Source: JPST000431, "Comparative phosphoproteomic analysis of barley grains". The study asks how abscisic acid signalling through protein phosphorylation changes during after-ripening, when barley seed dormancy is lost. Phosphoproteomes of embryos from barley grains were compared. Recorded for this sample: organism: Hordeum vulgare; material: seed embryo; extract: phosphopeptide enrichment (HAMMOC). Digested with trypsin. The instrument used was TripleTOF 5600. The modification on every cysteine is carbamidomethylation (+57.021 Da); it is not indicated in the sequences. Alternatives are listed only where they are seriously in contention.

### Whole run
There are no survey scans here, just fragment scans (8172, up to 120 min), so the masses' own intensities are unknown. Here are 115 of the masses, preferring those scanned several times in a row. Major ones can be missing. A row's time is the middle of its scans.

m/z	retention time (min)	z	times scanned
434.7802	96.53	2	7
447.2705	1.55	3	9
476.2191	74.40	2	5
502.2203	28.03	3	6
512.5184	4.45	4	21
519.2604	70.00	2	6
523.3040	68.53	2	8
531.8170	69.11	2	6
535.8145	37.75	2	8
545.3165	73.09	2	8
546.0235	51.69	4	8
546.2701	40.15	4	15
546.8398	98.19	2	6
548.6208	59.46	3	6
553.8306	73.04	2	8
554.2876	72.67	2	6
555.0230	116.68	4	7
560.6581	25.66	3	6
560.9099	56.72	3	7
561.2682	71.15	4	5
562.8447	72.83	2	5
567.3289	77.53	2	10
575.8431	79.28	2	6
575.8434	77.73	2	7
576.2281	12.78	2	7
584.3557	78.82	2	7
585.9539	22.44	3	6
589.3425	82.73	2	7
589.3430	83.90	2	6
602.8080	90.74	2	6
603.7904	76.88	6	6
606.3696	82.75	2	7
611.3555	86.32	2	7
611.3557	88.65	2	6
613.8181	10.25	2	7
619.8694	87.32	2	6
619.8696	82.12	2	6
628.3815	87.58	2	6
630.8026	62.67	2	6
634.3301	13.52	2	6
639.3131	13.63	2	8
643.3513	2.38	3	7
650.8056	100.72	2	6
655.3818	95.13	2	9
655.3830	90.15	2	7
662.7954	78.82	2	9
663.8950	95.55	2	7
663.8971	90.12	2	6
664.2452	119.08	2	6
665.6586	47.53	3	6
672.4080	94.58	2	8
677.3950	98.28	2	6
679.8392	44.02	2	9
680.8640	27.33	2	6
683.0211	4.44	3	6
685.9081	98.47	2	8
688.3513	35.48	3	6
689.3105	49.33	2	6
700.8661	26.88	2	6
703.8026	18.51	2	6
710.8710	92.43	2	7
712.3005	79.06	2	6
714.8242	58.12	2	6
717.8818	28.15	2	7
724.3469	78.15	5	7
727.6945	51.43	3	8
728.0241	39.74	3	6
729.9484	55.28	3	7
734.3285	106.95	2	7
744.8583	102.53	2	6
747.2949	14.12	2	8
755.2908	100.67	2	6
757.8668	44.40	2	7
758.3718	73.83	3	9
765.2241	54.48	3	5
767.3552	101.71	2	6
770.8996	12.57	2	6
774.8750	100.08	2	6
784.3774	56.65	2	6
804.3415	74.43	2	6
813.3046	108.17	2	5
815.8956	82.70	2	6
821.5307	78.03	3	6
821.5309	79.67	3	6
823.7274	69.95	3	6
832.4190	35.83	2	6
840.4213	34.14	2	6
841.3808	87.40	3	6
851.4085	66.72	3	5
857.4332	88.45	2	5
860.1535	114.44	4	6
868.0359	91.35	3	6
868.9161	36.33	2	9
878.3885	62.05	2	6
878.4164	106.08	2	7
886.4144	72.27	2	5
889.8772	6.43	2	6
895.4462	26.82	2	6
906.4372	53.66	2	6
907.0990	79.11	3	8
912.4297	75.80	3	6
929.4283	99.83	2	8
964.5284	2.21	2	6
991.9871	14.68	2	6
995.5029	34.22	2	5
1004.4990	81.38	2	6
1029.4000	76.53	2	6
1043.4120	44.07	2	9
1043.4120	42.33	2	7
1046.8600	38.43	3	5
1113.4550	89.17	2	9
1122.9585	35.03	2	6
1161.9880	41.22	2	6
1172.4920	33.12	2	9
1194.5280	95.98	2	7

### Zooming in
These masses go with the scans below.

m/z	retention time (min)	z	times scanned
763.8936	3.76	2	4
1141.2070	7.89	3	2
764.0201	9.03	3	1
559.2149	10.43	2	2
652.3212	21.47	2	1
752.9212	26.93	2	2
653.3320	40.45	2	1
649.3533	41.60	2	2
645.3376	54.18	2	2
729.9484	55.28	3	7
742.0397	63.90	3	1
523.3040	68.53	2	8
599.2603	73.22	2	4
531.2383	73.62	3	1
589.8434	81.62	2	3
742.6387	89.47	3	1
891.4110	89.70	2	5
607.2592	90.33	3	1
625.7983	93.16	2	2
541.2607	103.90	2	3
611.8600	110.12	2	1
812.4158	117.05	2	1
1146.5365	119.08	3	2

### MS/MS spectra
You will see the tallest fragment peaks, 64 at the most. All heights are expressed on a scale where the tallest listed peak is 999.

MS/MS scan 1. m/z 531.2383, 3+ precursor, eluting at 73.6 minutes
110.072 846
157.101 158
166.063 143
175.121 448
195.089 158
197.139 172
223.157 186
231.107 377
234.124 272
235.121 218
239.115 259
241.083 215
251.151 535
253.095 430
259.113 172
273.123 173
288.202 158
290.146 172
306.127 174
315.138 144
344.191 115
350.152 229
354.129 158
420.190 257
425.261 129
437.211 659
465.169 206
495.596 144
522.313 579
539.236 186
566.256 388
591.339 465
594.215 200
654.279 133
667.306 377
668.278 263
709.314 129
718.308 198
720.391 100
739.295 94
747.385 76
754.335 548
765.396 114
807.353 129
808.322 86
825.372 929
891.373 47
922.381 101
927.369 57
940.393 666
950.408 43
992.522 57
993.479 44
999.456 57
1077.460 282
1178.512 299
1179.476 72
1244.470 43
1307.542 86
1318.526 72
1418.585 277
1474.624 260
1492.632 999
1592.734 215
Fragment annotation: {"1492.632": "y13", "825.372": "y7", "110.072": "immonium H", "940.393": "y8", "437.211": "y3", "754.335": "y6", "175.121": "y1", "253.095": "int(HD)", "566.256": "y4", "667.306": "y5", "1178.512": "y10", "1077.460": "y9", "1418.585": "y12-NH3", "1474.624": "y13-H2O", "239.115": "int(TH)", "420.190": "y3-NH3", "718.308": "y12(2+)", "539.236": "y9(2+)", "273.123": "y2-NH3", "290.146": "y2", "654.279": "y11(2+)", "807.353": "y7-H2O", "922.381": "y8-H2O", "1307.542": "y11"}
Best candidate: VGQETHDASTEFDR
Confidence: 99%

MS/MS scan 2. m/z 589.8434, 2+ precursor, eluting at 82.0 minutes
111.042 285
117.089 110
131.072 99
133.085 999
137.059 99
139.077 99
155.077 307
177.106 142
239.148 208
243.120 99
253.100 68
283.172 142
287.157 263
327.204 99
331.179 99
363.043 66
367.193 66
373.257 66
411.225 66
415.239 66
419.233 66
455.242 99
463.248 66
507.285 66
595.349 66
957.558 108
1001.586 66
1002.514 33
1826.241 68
Fragment annotation: no ion series assigned
Best candidate: no reliable match

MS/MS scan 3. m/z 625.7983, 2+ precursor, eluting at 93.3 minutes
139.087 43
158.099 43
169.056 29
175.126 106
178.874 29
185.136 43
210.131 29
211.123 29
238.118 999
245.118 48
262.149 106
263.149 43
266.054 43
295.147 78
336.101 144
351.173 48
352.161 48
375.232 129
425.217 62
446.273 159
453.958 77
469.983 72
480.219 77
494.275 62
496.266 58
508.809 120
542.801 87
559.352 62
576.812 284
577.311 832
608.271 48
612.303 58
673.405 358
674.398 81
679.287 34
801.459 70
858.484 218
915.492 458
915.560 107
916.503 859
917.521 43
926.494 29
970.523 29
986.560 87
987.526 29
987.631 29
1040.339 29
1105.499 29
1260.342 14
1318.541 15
Fragment annotation: {"238.118": "b3-H3PO4", "915.492": "y9", "673.405": "y6", "576.812": "precursor-H3PO4(2+)", "858.484": "y8", "446.273": "y4", "336.101": "b3", "375.232": "y3", "262.149": "y2", "480.219": "b6-H3PO4", "801.459": "y7", "559.352": "y5", "352.161": "b5-H3PO4"}
Best candidate: S(ph)PAGGQNLAISR
Confidence: 99%

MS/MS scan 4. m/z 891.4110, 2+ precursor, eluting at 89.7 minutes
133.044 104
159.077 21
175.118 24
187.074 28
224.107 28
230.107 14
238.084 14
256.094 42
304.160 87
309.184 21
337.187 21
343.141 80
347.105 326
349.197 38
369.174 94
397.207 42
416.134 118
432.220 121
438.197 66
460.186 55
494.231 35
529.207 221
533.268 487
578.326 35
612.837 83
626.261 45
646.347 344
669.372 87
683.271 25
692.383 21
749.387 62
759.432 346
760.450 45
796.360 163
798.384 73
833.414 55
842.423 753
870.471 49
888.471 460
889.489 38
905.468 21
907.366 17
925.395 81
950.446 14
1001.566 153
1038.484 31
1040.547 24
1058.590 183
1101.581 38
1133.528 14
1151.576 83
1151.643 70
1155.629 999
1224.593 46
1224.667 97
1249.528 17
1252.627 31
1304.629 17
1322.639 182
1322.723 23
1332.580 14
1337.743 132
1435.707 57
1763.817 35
Fragment annotation: {"1155.629": "y10", "842.423": "precursor-H3PO4(2+)", "533.268": "y4", "888.471": "y7", "759.432": "y6", "646.347": "y5", "347.105": "b3", "529.207": "b5-H3PO4", "1058.590": "y9", "1322.639": "y11", "796.360": "b8-H3PO4", "1001.566": "y8", "1337.743": "y12-H3PO4", "432.220": "y3", "133.044": "immonium C(cam)", "1224.667": "y11-H3PO4", "669.372": "y12-H3PO4(2+)", "304.160": "y2", "612.837": "y11-H3PO4(2+)", "1151.576": "b11-H3PO4", "925.395": "b9-H3PO4", "798.384": "y13(2+)", "749.387": "y13-H3PO4(2+)", "1435.707": "y12", "460.186": "b4", "870.471": "y7-H2O", "626.261": "b6-H3PO4", "397.207": "int(PGLE)", "578.326": "y10(2+)", "1252.627": "b12-H3PO4", "1038.484": "b10-H3PO4", "187.074": "b2", "683.271": "b7-H3PO4", "175.118": "y1", "159.077": "a2", "1304.629": "y11-H2O", "1332.580": "b12-H2O"}
Best candidate: DACLS(ph)PGLELLTQER
Confidence: 99%

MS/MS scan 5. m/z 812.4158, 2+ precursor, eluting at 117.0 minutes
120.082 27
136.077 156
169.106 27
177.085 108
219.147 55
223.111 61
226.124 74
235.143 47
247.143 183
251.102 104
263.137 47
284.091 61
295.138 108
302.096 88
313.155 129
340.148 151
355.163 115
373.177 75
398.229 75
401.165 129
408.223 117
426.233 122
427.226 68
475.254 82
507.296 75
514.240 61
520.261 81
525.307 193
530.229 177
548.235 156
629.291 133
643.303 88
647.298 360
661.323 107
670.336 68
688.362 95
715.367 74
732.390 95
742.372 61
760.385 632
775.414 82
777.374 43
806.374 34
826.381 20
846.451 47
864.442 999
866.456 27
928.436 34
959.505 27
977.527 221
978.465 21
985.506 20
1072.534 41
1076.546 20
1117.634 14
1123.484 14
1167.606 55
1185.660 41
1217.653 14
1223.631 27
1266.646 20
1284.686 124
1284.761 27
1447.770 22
Fragment annotation: {"864.442": "y9", "760.385": "b7", "647.298": "b6", "977.527": "y10", "247.143": "int(VF)", "530.229": "b5-H2O", "548.235": "b5", "136.077": "immonium Y", "340.148": "y3", "629.291": "b6-H2O", "401.165": "b4", "1284.686": "b13", "426.233": "int(PAGSI)", "177.085": "y2", "251.102": "int(YS)", "732.390": "a7", "302.096": "b3", "284.091": "b3-H2O", "742.372": "b7-H2O", "219.147": "int(VF-CO)", "1167.606": "b12-H2O", "235.143": "int(VY-CO)", "263.137": "int(VY)", "846.451": "y9-H2O", "1072.534": "b11", "120.082": "immonium F", "959.505": "y10-H2O", "1447.770": "b14", "985.506": "b10"}
Best candidate: EGDVFVIPAGSIVYSA
Confidence: 99%

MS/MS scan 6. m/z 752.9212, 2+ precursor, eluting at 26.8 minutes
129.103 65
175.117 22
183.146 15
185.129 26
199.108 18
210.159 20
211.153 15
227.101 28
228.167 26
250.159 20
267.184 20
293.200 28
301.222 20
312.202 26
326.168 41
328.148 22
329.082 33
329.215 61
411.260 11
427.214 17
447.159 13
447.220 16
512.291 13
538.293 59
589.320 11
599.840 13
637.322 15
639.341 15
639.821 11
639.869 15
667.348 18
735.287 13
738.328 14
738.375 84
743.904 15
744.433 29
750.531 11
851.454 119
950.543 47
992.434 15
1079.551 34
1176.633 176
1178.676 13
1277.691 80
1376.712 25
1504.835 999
Fragment annotation: {"1504.835": "precursor", "1176.633": "y10", "851.454": "y7", "738.375": "y6", "1277.691": "y11", "329.215": "b3", "538.293": "y4", "950.543": "y8", "326.168": "int(PEV)", "228.167": "b2", "328.148": "int(TPE)", "175.117": "y1", "301.222": "a3", "210.159": "b2-H2O", "667.348": "y5", "427.214": "int(VTPE)", "743.904": "precursor-H2O(2+)", "639.341": "y11(2+)"}
Best candidate: KVTPEVIAEYTVR
Confidence: 99%

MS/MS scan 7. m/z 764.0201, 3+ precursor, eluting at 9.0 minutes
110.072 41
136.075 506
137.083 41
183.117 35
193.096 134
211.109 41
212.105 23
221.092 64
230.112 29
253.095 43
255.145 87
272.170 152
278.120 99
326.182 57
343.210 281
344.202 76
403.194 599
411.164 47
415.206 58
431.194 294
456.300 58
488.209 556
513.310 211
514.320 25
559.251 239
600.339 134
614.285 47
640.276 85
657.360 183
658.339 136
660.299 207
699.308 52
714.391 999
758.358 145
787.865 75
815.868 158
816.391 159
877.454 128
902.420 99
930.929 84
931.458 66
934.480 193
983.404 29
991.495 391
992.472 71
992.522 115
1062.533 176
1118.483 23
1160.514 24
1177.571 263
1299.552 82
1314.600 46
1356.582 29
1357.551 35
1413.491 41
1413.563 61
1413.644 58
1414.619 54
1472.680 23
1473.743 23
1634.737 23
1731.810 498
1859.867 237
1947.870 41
Fragment annotation: {"714.391": "y8", "488.209": "b5", "136.075": "immonium Y", "1731.810": "y19", "991.495": "y11", "431.194": "b4", "343.210": "y3", "1177.571": "y13", "559.251": "b6", "1859.867": "y21", "513.310": "y5", "660.299": "b7", "934.480": "y10", "657.360": "y7", "1062.533": "y12", "815.868": "y18(2+)", "272.170": "y2", "758.358": "precursor-NH3(3+)", "193.096": "b2-H2O", "600.339": "y6", "877.454": "y9", "255.145": "y2-NH3", "1299.552": "b14", "221.092": "int(GY)", "456.300": "y4", "326.182": "y3-NH3", "699.308": "b8-H2O", "411.164": "int(GTHD)", "1314.600": "y14", "253.095": "int(HD)", "211.109": "b2", "1947.870": "b22", "110.072": "immonium H", "230.112": "int(GAT)", "1356.582": "b15", "1160.514": "y13-NH3", "212.105": "int(GAT-H2O)", "1472.680": "y16"}
Best candidate: (pyro)-QVGYGATGTGTHDAGGYGGSGIAPR
Confidence: 99%

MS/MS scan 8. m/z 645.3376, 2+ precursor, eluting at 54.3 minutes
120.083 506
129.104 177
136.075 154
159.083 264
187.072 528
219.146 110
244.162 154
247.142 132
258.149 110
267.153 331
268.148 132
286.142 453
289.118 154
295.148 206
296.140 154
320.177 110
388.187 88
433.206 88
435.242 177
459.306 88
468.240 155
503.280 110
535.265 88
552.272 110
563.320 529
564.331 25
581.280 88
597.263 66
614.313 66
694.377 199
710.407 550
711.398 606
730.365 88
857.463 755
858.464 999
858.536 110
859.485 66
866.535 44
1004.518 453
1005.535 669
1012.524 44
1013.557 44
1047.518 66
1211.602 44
Fragment annotation: {"857.463": "y6", "710.407": "y5", "563.320": "y4", "187.072": "b2", "120.083": "immonium F", "1004.518": "y7", "286.142": "b3", "136.075": "immonium Y", "244.162": "y2", "247.142": "int(VF)", "258.149": "a3", "433.206": "b4"}
Best candidate: GEVFFFYRPK
Confidence: 99%

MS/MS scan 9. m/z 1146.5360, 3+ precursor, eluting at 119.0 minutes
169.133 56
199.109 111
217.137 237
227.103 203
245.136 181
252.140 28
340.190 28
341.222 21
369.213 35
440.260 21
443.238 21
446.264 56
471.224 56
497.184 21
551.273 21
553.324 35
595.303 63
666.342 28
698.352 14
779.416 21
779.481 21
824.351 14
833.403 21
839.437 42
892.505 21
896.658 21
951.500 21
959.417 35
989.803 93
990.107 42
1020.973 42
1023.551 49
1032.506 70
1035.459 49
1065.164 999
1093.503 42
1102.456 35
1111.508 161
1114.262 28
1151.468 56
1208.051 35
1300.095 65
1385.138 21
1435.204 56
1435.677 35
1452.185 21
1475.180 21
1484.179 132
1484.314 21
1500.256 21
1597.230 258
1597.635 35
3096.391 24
Fragment annotation: {"1065.164": "y28(3+)", "1597.230": "y28(2+)", "217.137": "a2", "245.136": "b2", "1484.179": "y26(2+)", "1300.095": "y22(2+)", "595.303": "int(PEPTAV)", "471.224": "b4", "1151.468": "y19(2+)", "1435.204": "y26-H3PO4(2+)", "446.264": "y4", "1023.551": "b10", "839.437": "b8", "1020.973": "y18-H3PO4(2+)", "369.213": "int(PTAV)", "1208.051": "y20(2+)", "1435.677": "y25(2+)", "3096.391": "y27", "1385.138": "y24(2+)", "1452.185": "y26-CH4SO(2+)", "1475.180": "y26-H2O(2+)"}
Best candidate: LMPEPTAVALLYAQQQQQLM(ox)HDNMGS(ph)GIEK
Confidence: 60%
Next best: LMPEPTAVALLY(ph)AQQQQQLM(ox)HDNMGSGIEK (15%); LMPEPTAVALLY(ph)AQQQQQLMHDNM(ox)GSGIEK (10%)

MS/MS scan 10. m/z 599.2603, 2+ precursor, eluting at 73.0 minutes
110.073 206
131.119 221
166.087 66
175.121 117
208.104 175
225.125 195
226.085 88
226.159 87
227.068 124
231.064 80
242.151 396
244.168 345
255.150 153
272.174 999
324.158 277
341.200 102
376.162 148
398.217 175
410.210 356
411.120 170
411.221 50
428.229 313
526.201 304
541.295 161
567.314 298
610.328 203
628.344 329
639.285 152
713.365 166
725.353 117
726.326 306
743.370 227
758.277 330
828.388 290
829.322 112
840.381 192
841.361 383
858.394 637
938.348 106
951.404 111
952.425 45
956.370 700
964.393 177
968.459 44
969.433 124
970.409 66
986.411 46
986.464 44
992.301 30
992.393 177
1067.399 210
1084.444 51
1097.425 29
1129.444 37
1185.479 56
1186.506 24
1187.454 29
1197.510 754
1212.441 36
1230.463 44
Fragment annotation: {"272.174": "y2", "956.370": "y8", "858.394": "y8-H3PO4", "242.151": "b2", "841.361": "y7", "628.344": "y6-H3PO4", "428.229": "y4-H3PO4", "726.326": "y6", "526.201": "y4", "828.388": "b8-H3PO4", "743.370": "y7-H3PO4", "1067.399": "y9-NH3", "225.125": "b2-NH3", "255.150": "y2-NH3", "639.285": "y5", "175.121": "y1", "938.348": "y8-H2O", "341.200": "y3-H3PO4", "231.064": "int(DD)", "1084.444": "y9", "986.464": "y9-H3PO4"}
Best candidate: IQDDSISS(ph)PR
Confidence: 98%

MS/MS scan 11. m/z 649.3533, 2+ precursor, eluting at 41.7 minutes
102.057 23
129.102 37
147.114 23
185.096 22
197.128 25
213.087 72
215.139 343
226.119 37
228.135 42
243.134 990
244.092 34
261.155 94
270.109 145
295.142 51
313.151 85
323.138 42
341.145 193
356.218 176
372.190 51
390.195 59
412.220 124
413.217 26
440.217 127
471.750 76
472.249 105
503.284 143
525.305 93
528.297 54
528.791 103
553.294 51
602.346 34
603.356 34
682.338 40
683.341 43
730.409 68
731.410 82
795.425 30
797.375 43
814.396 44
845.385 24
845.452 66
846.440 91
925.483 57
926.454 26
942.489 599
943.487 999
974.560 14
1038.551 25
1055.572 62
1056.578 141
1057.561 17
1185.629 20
Fragment annotation: {"243.134": "b2", "942.489": "y9", "215.139": "a2", "341.145": "int(PDGA)", "356.218": "b3", "270.109": "int(PDG)", "503.284": "y4", "440.217": "int(PDGAV)", "261.155": "y2", "471.750": "y9(2+)", "213.087": "int(PD)", "730.409": "y7", "1055.572": "y10", "390.195": "y3", "528.297": "y10(2+)", "372.190": "y3-H2O", "553.294": "int(PDGAVL)", "228.135": "int(GAV)", "129.102": "y1-H2O", "244.092": "int(EN)", "602.346": "y5", "795.425": "b8", "1038.551": "y10-NH3", "147.114": "y1"}
Best candidate: LEIPDGAVLENK
Confidence: 85%
Next best: LEIPDGAVIENK (10%)

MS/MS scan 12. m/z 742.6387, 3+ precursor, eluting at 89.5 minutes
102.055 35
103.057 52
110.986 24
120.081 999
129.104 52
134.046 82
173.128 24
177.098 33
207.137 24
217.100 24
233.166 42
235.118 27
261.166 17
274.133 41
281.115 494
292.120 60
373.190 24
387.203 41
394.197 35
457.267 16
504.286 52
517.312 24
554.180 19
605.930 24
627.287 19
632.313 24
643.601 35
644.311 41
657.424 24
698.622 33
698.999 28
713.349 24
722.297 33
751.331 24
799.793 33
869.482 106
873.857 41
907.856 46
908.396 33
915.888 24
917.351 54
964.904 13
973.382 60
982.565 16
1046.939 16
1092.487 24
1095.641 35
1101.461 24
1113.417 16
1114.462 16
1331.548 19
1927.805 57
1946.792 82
Fragment annotation: {"120.081": "immonium F", "281.115": "y2", "134.046": "y1", "1927.805": "b16-H2O", "907.856": "b15-H2O(2+)", "102.055": "immonium E", "394.197": "y3", "1101.461": "b9-NH3", "1046.939": "b17(2+)", "964.904": "b16-NH3(2+)"}
Best candidate: KEEEKEESEDDLGFS(ph)LFD
Confidence: 45%
Next best: KEEEKEES(ph)EDDLGFSLFD (15%); none of these (40%)

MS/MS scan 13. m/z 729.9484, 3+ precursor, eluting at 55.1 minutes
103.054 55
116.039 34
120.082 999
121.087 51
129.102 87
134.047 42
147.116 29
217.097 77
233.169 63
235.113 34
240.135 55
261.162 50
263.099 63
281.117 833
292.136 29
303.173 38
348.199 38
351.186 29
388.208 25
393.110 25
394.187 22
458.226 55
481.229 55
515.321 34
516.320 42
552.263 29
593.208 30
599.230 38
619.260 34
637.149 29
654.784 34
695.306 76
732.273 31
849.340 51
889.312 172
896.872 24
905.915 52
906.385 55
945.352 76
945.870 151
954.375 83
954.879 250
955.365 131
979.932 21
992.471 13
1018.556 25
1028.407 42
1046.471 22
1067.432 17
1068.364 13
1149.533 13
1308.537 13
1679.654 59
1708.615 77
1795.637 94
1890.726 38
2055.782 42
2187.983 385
Fragment annotation: {"120.082": "immonium F", "281.117": "y2", "889.312": "b15-NH3(2+)", "945.870": "b16-NH3(2+)", "954.375": "b16(2+)", "945.352": "b16-H2O(2+)", "233.169": "int(LF-CO)", "263.099": "y2-H2O", "240.135": "b2-H2O", "458.226": "b4", "261.162": "int(LF)", "134.047": "y1", "1890.726": "b16-NH3", "732.273": "b13-NH3(2+)", "1046.471": "b9"}
Best candidate: KEEAKEESDDDM(ox)GFS(ph)LFD
Confidence: 50%
Next best: KEEAKEES(ph)DDDM(ox)GFSLFD (10%); none of these (40%)

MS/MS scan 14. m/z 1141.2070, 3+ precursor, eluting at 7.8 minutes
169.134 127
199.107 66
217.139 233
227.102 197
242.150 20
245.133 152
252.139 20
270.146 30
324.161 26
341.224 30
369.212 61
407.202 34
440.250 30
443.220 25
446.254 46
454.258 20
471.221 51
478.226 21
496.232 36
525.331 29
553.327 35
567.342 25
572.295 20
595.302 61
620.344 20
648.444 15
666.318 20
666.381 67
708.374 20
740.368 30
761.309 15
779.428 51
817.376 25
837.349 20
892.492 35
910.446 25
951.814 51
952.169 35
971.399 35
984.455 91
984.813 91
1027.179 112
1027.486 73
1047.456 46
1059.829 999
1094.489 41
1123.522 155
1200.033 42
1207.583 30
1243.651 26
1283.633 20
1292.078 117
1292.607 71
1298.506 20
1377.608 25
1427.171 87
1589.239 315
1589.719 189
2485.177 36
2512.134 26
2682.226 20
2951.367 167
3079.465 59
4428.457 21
Fragment annotation: {"1059.829": "y28(3+)", "1589.239": "y28(2+)", "217.139": "a2", "2951.367": "y26", "245.133": "b2", "1292.078": "y22(2+)", "369.212": "int(PTAV)", "3079.465": "y28-H3PO4", "471.221": "b4", "446.254": "y4", "1200.033": "y20(2+)", "1094.489": "y19-H3PO4(2+)", "2485.177": "y22-H3PO4", "270.146": "int(PTA)", "440.250": "int(PTAVA)", "740.368": "b7", "1207.583": "y21-H3PO4(2+)", "2512.134": "y21", "817.376": "y8-H3PO4", "242.150": "int(AVA)", "572.295": "y6-H3PO4", "1298.506": "y11", "2682.226": "y23", "761.309": "y13-H2O(2+)"}
Best candidate: LMPEPTAVALLYAQQQQQLMHDNMGS(ph)GIEK
Confidence: 90%

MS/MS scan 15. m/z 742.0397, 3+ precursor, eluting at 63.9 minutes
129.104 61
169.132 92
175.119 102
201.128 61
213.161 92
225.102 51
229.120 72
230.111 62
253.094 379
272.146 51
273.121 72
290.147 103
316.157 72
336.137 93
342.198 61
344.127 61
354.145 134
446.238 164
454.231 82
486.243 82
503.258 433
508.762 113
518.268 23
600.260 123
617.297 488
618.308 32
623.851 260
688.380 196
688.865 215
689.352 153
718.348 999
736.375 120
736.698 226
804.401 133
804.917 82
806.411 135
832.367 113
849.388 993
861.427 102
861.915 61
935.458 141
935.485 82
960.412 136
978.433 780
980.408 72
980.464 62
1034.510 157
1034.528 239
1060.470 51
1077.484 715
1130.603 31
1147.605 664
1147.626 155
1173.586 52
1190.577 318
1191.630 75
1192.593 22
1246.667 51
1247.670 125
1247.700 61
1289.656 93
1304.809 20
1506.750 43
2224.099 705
Fragment annotation: {"718.348": "y7", "849.388": "y8", "978.433": "y9", "1077.484": "y10", "2224.099": "precursor", "1147.605": "b10", "617.297": "y6", "503.258": "y5", "253.094": "b2", "1190.577": "y11", "623.851": "b11(2+)", "1034.528": "b9", "446.238": "y4", "935.458": "b8", "960.412": "y9-H2O", "806.411": "b7", "354.145": "b3", "804.401": "b14(2+)", "736.375": "precursor-NH3(3+)", "508.762": "b9-H2O(2+)", "832.367": "y8-NH3", "290.147": "y2", "175.119": "y1", "861.427": "b15(2+)", "1289.656": "y12", "213.161": "int(VL)", "454.231": "int(PVQE)", "229.120": "int(EV)", "273.121": "y2-NH3", "225.102": "a2", "1060.470": "y10-NH3", "1246.667": "b11", "1506.750": "b13", "1130.603": "b10-NH3"}
Best candidate: DHTKPVQEVLVEMTNGGVDR
Confidence: 99%

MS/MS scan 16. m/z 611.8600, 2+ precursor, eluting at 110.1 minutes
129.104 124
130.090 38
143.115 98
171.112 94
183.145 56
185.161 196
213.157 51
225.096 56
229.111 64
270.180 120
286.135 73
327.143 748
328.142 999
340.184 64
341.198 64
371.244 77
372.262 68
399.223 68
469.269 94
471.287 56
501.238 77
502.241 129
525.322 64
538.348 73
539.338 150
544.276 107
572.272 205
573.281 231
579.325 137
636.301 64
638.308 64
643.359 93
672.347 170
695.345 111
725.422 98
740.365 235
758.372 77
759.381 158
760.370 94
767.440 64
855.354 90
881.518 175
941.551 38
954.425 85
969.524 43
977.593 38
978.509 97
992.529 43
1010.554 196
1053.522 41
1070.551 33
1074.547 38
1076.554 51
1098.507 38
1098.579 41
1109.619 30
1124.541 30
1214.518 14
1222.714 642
Fragment annotation: {"185.161": "a2", "1010.554": "y9", "881.518": "y8", "725.422": "y6", "399.223": "b4", "525.322": "y4", "213.157": "b2", "992.529": "y9-H2O", "1109.619": "y10"}
Best candidate: IVEGVLSHQLK
Confidence: 90%
Probably mixed in: VAVVCGYGDVGK, charge 2, m/z 612.31; its peaks: b2 171.112, b3 270.180, y6 638.308, y8 855.354, y9 954.425

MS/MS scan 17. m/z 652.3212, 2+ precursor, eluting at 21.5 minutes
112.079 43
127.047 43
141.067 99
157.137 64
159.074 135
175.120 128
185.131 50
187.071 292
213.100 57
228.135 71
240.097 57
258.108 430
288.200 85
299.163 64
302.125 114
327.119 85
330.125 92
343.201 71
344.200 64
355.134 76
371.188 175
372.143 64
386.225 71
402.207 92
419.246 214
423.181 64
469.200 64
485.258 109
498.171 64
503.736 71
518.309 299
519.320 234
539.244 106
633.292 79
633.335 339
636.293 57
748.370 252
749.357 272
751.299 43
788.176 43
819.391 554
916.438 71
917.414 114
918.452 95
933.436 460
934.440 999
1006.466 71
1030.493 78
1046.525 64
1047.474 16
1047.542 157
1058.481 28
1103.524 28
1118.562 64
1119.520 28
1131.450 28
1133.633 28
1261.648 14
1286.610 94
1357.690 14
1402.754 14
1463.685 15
Fragment annotation: {"819.391": "y7", "933.436": "y8", "258.108": "b3", "633.335": "y5", "518.309": "y4", "187.071": "b2", "748.370": "y6", "419.246": "y3", "371.188": "b4", "159.074": "a2", "175.120": "y1", "539.244": "b6-NH3", "288.200": "y2", "228.135": "int(LN)", "1046.525": "y9", "344.200": "int(VMI)", "240.097": "b3-H2O"}
Best candidate: GEALNADDVMIR
Confidence: 99%

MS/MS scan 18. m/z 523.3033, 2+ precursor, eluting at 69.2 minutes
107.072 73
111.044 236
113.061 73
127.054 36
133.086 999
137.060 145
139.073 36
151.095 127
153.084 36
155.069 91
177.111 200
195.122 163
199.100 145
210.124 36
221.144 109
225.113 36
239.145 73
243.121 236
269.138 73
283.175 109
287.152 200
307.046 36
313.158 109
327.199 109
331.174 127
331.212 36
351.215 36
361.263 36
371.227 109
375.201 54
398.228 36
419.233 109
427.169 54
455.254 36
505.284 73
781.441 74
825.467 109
Fragment annotation: no ion series assigned
Best candidate: no reliable match

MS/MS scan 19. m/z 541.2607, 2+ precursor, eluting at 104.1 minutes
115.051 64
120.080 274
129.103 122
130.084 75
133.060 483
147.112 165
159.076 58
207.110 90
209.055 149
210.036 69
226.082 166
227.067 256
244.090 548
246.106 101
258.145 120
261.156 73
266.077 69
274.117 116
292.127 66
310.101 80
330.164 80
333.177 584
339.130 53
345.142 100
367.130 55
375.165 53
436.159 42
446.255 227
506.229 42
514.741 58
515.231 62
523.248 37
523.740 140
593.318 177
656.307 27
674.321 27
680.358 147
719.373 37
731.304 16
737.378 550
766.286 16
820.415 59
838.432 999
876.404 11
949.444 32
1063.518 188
Fragment annotation: {"838.432": "y8", "333.177": "y3", "737.378": "y7", "244.090": "b2", "120.080": "immonium F", "227.067": "b2-NH3", "446.255": "y4", "593.318": "y5", "226.082": "b2-H2O", "147.112": "y1", "680.358": "y6", "129.103": "y1-H2O", "258.145": "y2-H2O", "274.117": "int(GSF-H2O)", "246.106": "int(TGS)", "345.142": "b3", "130.084": "y1-NH3", "261.156": "int(FL)", "292.127": "int(GSF)", "820.415": "y8-H2O", "159.076": "int(TG)", "719.373": "y7-H2O", "949.444": "y9-NH3"}
Best candidate: DQTGSFLGEK
Confidence: 99%

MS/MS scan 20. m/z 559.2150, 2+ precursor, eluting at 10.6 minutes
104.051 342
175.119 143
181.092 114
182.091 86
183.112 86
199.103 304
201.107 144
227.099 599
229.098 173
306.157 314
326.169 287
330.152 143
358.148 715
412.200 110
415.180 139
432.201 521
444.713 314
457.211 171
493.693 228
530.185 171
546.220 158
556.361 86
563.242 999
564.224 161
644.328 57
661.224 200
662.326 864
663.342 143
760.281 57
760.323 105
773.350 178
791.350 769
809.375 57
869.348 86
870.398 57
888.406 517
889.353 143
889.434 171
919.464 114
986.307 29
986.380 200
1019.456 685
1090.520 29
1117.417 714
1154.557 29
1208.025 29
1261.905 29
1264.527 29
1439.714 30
Fragment annotation: {"563.242": "y5-H3PO4", "791.350": "y7-H3PO4", "358.148": "b3", "1117.417": "precursor", "432.201": "y4-H3PO4", "888.406": "y8-H3PO4", "104.051": "immonium M", "306.157": "y2", "444.713": "y8-H3PO4(2+)", "326.169": "int(PEV)", "493.693": "y8(2+)", "661.224": "y5", "986.380": "y8", "229.098": "b2", "457.211": "b4", "530.185": "y4", "201.107": "a2", "175.119": "y1", "330.152": "a3", "760.281": "y6"}
Best candidate: MPEVMGS(ph)MR
Confidence: 99%

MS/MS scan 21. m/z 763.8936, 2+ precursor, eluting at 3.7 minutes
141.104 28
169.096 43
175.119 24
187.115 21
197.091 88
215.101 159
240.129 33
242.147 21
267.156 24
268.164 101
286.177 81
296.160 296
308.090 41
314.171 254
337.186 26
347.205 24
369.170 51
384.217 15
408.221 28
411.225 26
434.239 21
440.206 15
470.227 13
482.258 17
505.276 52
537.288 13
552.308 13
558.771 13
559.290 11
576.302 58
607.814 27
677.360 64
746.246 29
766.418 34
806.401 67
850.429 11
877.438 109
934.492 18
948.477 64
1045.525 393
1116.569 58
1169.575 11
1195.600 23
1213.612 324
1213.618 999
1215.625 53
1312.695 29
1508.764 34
Fragment annotation: {"1213.618": "y13", "1045.525": "y11", "296.160": "b3-H2O", "314.171": "b3", "215.101": "b2", "877.438": "y9", "268.164": "int(VPA)", "197.091": "b2-H2O", "286.177": "a3", "806.401": "y8", "677.360": "y7", "948.477": "y10", "576.302": "y6", "1116.569": "y12", "505.276": "y5", "169.096": "int(PA)", "1312.695": "y14", "408.221": "int(PAPAA)", "141.104": "int(PA-CO)", "337.186": "int(PAPA)", "411.225": "b4", "175.119": "y1", "347.205": "y3", "1195.600": "y13-H2O", "434.239": "y4", "482.258": "b5", "470.227": "int(PAAET)", "559.290": "y6-NH3", "850.429": "b9"}
Best candidate: (ac)-ATVPAPAAETAASTAR
Confidence: 99%

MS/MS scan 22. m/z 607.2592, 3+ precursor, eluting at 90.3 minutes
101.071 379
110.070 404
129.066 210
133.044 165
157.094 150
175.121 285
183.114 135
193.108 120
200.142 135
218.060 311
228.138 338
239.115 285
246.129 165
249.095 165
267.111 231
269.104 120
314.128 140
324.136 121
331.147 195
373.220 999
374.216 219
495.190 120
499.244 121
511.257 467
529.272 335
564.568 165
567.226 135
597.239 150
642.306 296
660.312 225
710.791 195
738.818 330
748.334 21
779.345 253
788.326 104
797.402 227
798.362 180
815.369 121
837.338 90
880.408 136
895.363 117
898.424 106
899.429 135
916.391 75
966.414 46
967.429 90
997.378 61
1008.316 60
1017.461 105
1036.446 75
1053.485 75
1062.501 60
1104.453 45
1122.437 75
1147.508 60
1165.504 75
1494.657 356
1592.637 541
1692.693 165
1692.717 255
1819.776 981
Fragment annotation: {"373.220": "y3", "1819.776": "precursor", "1592.637": "y13", "110.070": "immonium H", "101.071": "a2", "1494.657": "y13-H3PO4", "228.138": "b3", "529.272": "y5-H3PO4", "175.121": "y1", "660.312": "y6-H3PO4", "129.066": "b2", "331.147": "int(GCL)", "133.044": "immonium C(cam)", "314.128": "y5(2+)", "200.142": "a3", "567.226": "y9(2+)", "895.363": "y7", "898.424": "y8-H3PO4", "837.338": "y14-H2O(2+)"}
Best candidate: GAVGCLEHTHMSS(ph)PTR
Confidence: 80%
Next best: GAVGCLEHTHMS(ph)SPTR (20%)

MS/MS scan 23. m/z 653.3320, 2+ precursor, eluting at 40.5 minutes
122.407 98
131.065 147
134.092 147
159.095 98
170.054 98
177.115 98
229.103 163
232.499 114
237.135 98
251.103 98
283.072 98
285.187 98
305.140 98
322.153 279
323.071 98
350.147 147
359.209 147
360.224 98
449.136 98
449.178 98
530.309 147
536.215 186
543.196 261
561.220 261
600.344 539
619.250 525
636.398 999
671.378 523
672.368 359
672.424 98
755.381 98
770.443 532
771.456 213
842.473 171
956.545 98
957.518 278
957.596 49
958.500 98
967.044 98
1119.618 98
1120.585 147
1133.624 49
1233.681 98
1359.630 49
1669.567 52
Fragment annotation: {"600.344": "y6", "770.443": "y8", "671.378": "y7", "322.153": "a2", "536.215": "b4", "350.147": "b2", "359.209": "y3"}
Best candidate: WYDAVAAAVSPR
Confidence: 90%

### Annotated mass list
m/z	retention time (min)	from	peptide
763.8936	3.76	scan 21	(ac)-ATVPAPAAETAASTAR
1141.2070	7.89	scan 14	LMPEPTAVALLYAQQQQQLMHDNMGS(ph)GIEK
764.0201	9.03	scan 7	(pyro)-QVGYGATGTGTHDAGGYGGSGIAPR
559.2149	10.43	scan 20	MPEVMGS(ph)MR
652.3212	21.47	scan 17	GEALNADDVMIR
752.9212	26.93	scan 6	KVTPEVIAEYTVR
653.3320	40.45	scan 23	WYDAVAAAVSPR
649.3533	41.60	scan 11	LEIPDGAVLENK
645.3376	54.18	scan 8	GEVFFFYRPK
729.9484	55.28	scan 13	KEEAKEESDDDM(ox)GFS(ph)LFD (only a guess)
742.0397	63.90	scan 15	DHTKPVQEVLVEMTNGGVDR
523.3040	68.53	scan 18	unassigned
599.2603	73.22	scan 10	IQDDSISS(ph)PR
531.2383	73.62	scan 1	VGQETHDASTEFDR
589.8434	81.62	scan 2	unassigned
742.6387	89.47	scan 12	KEEEKEESEDDLGFS(ph)LFD (only a guess)
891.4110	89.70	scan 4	DACLS(ph)PGLELLTQER
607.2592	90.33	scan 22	GAVGCLEHTHMSS(ph)PTR (site uncertain)
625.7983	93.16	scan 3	S(ph)PAGGQNLAISR
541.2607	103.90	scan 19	DQTGSFLGEK
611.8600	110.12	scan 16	IVEGVLSHQLK
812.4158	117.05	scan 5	EGDVFVIPAGSIVYSA
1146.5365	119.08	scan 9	LMPEPTAVALLYAQQQQQLM(ox)HDNMGS(ph)GIEK (site uncertain)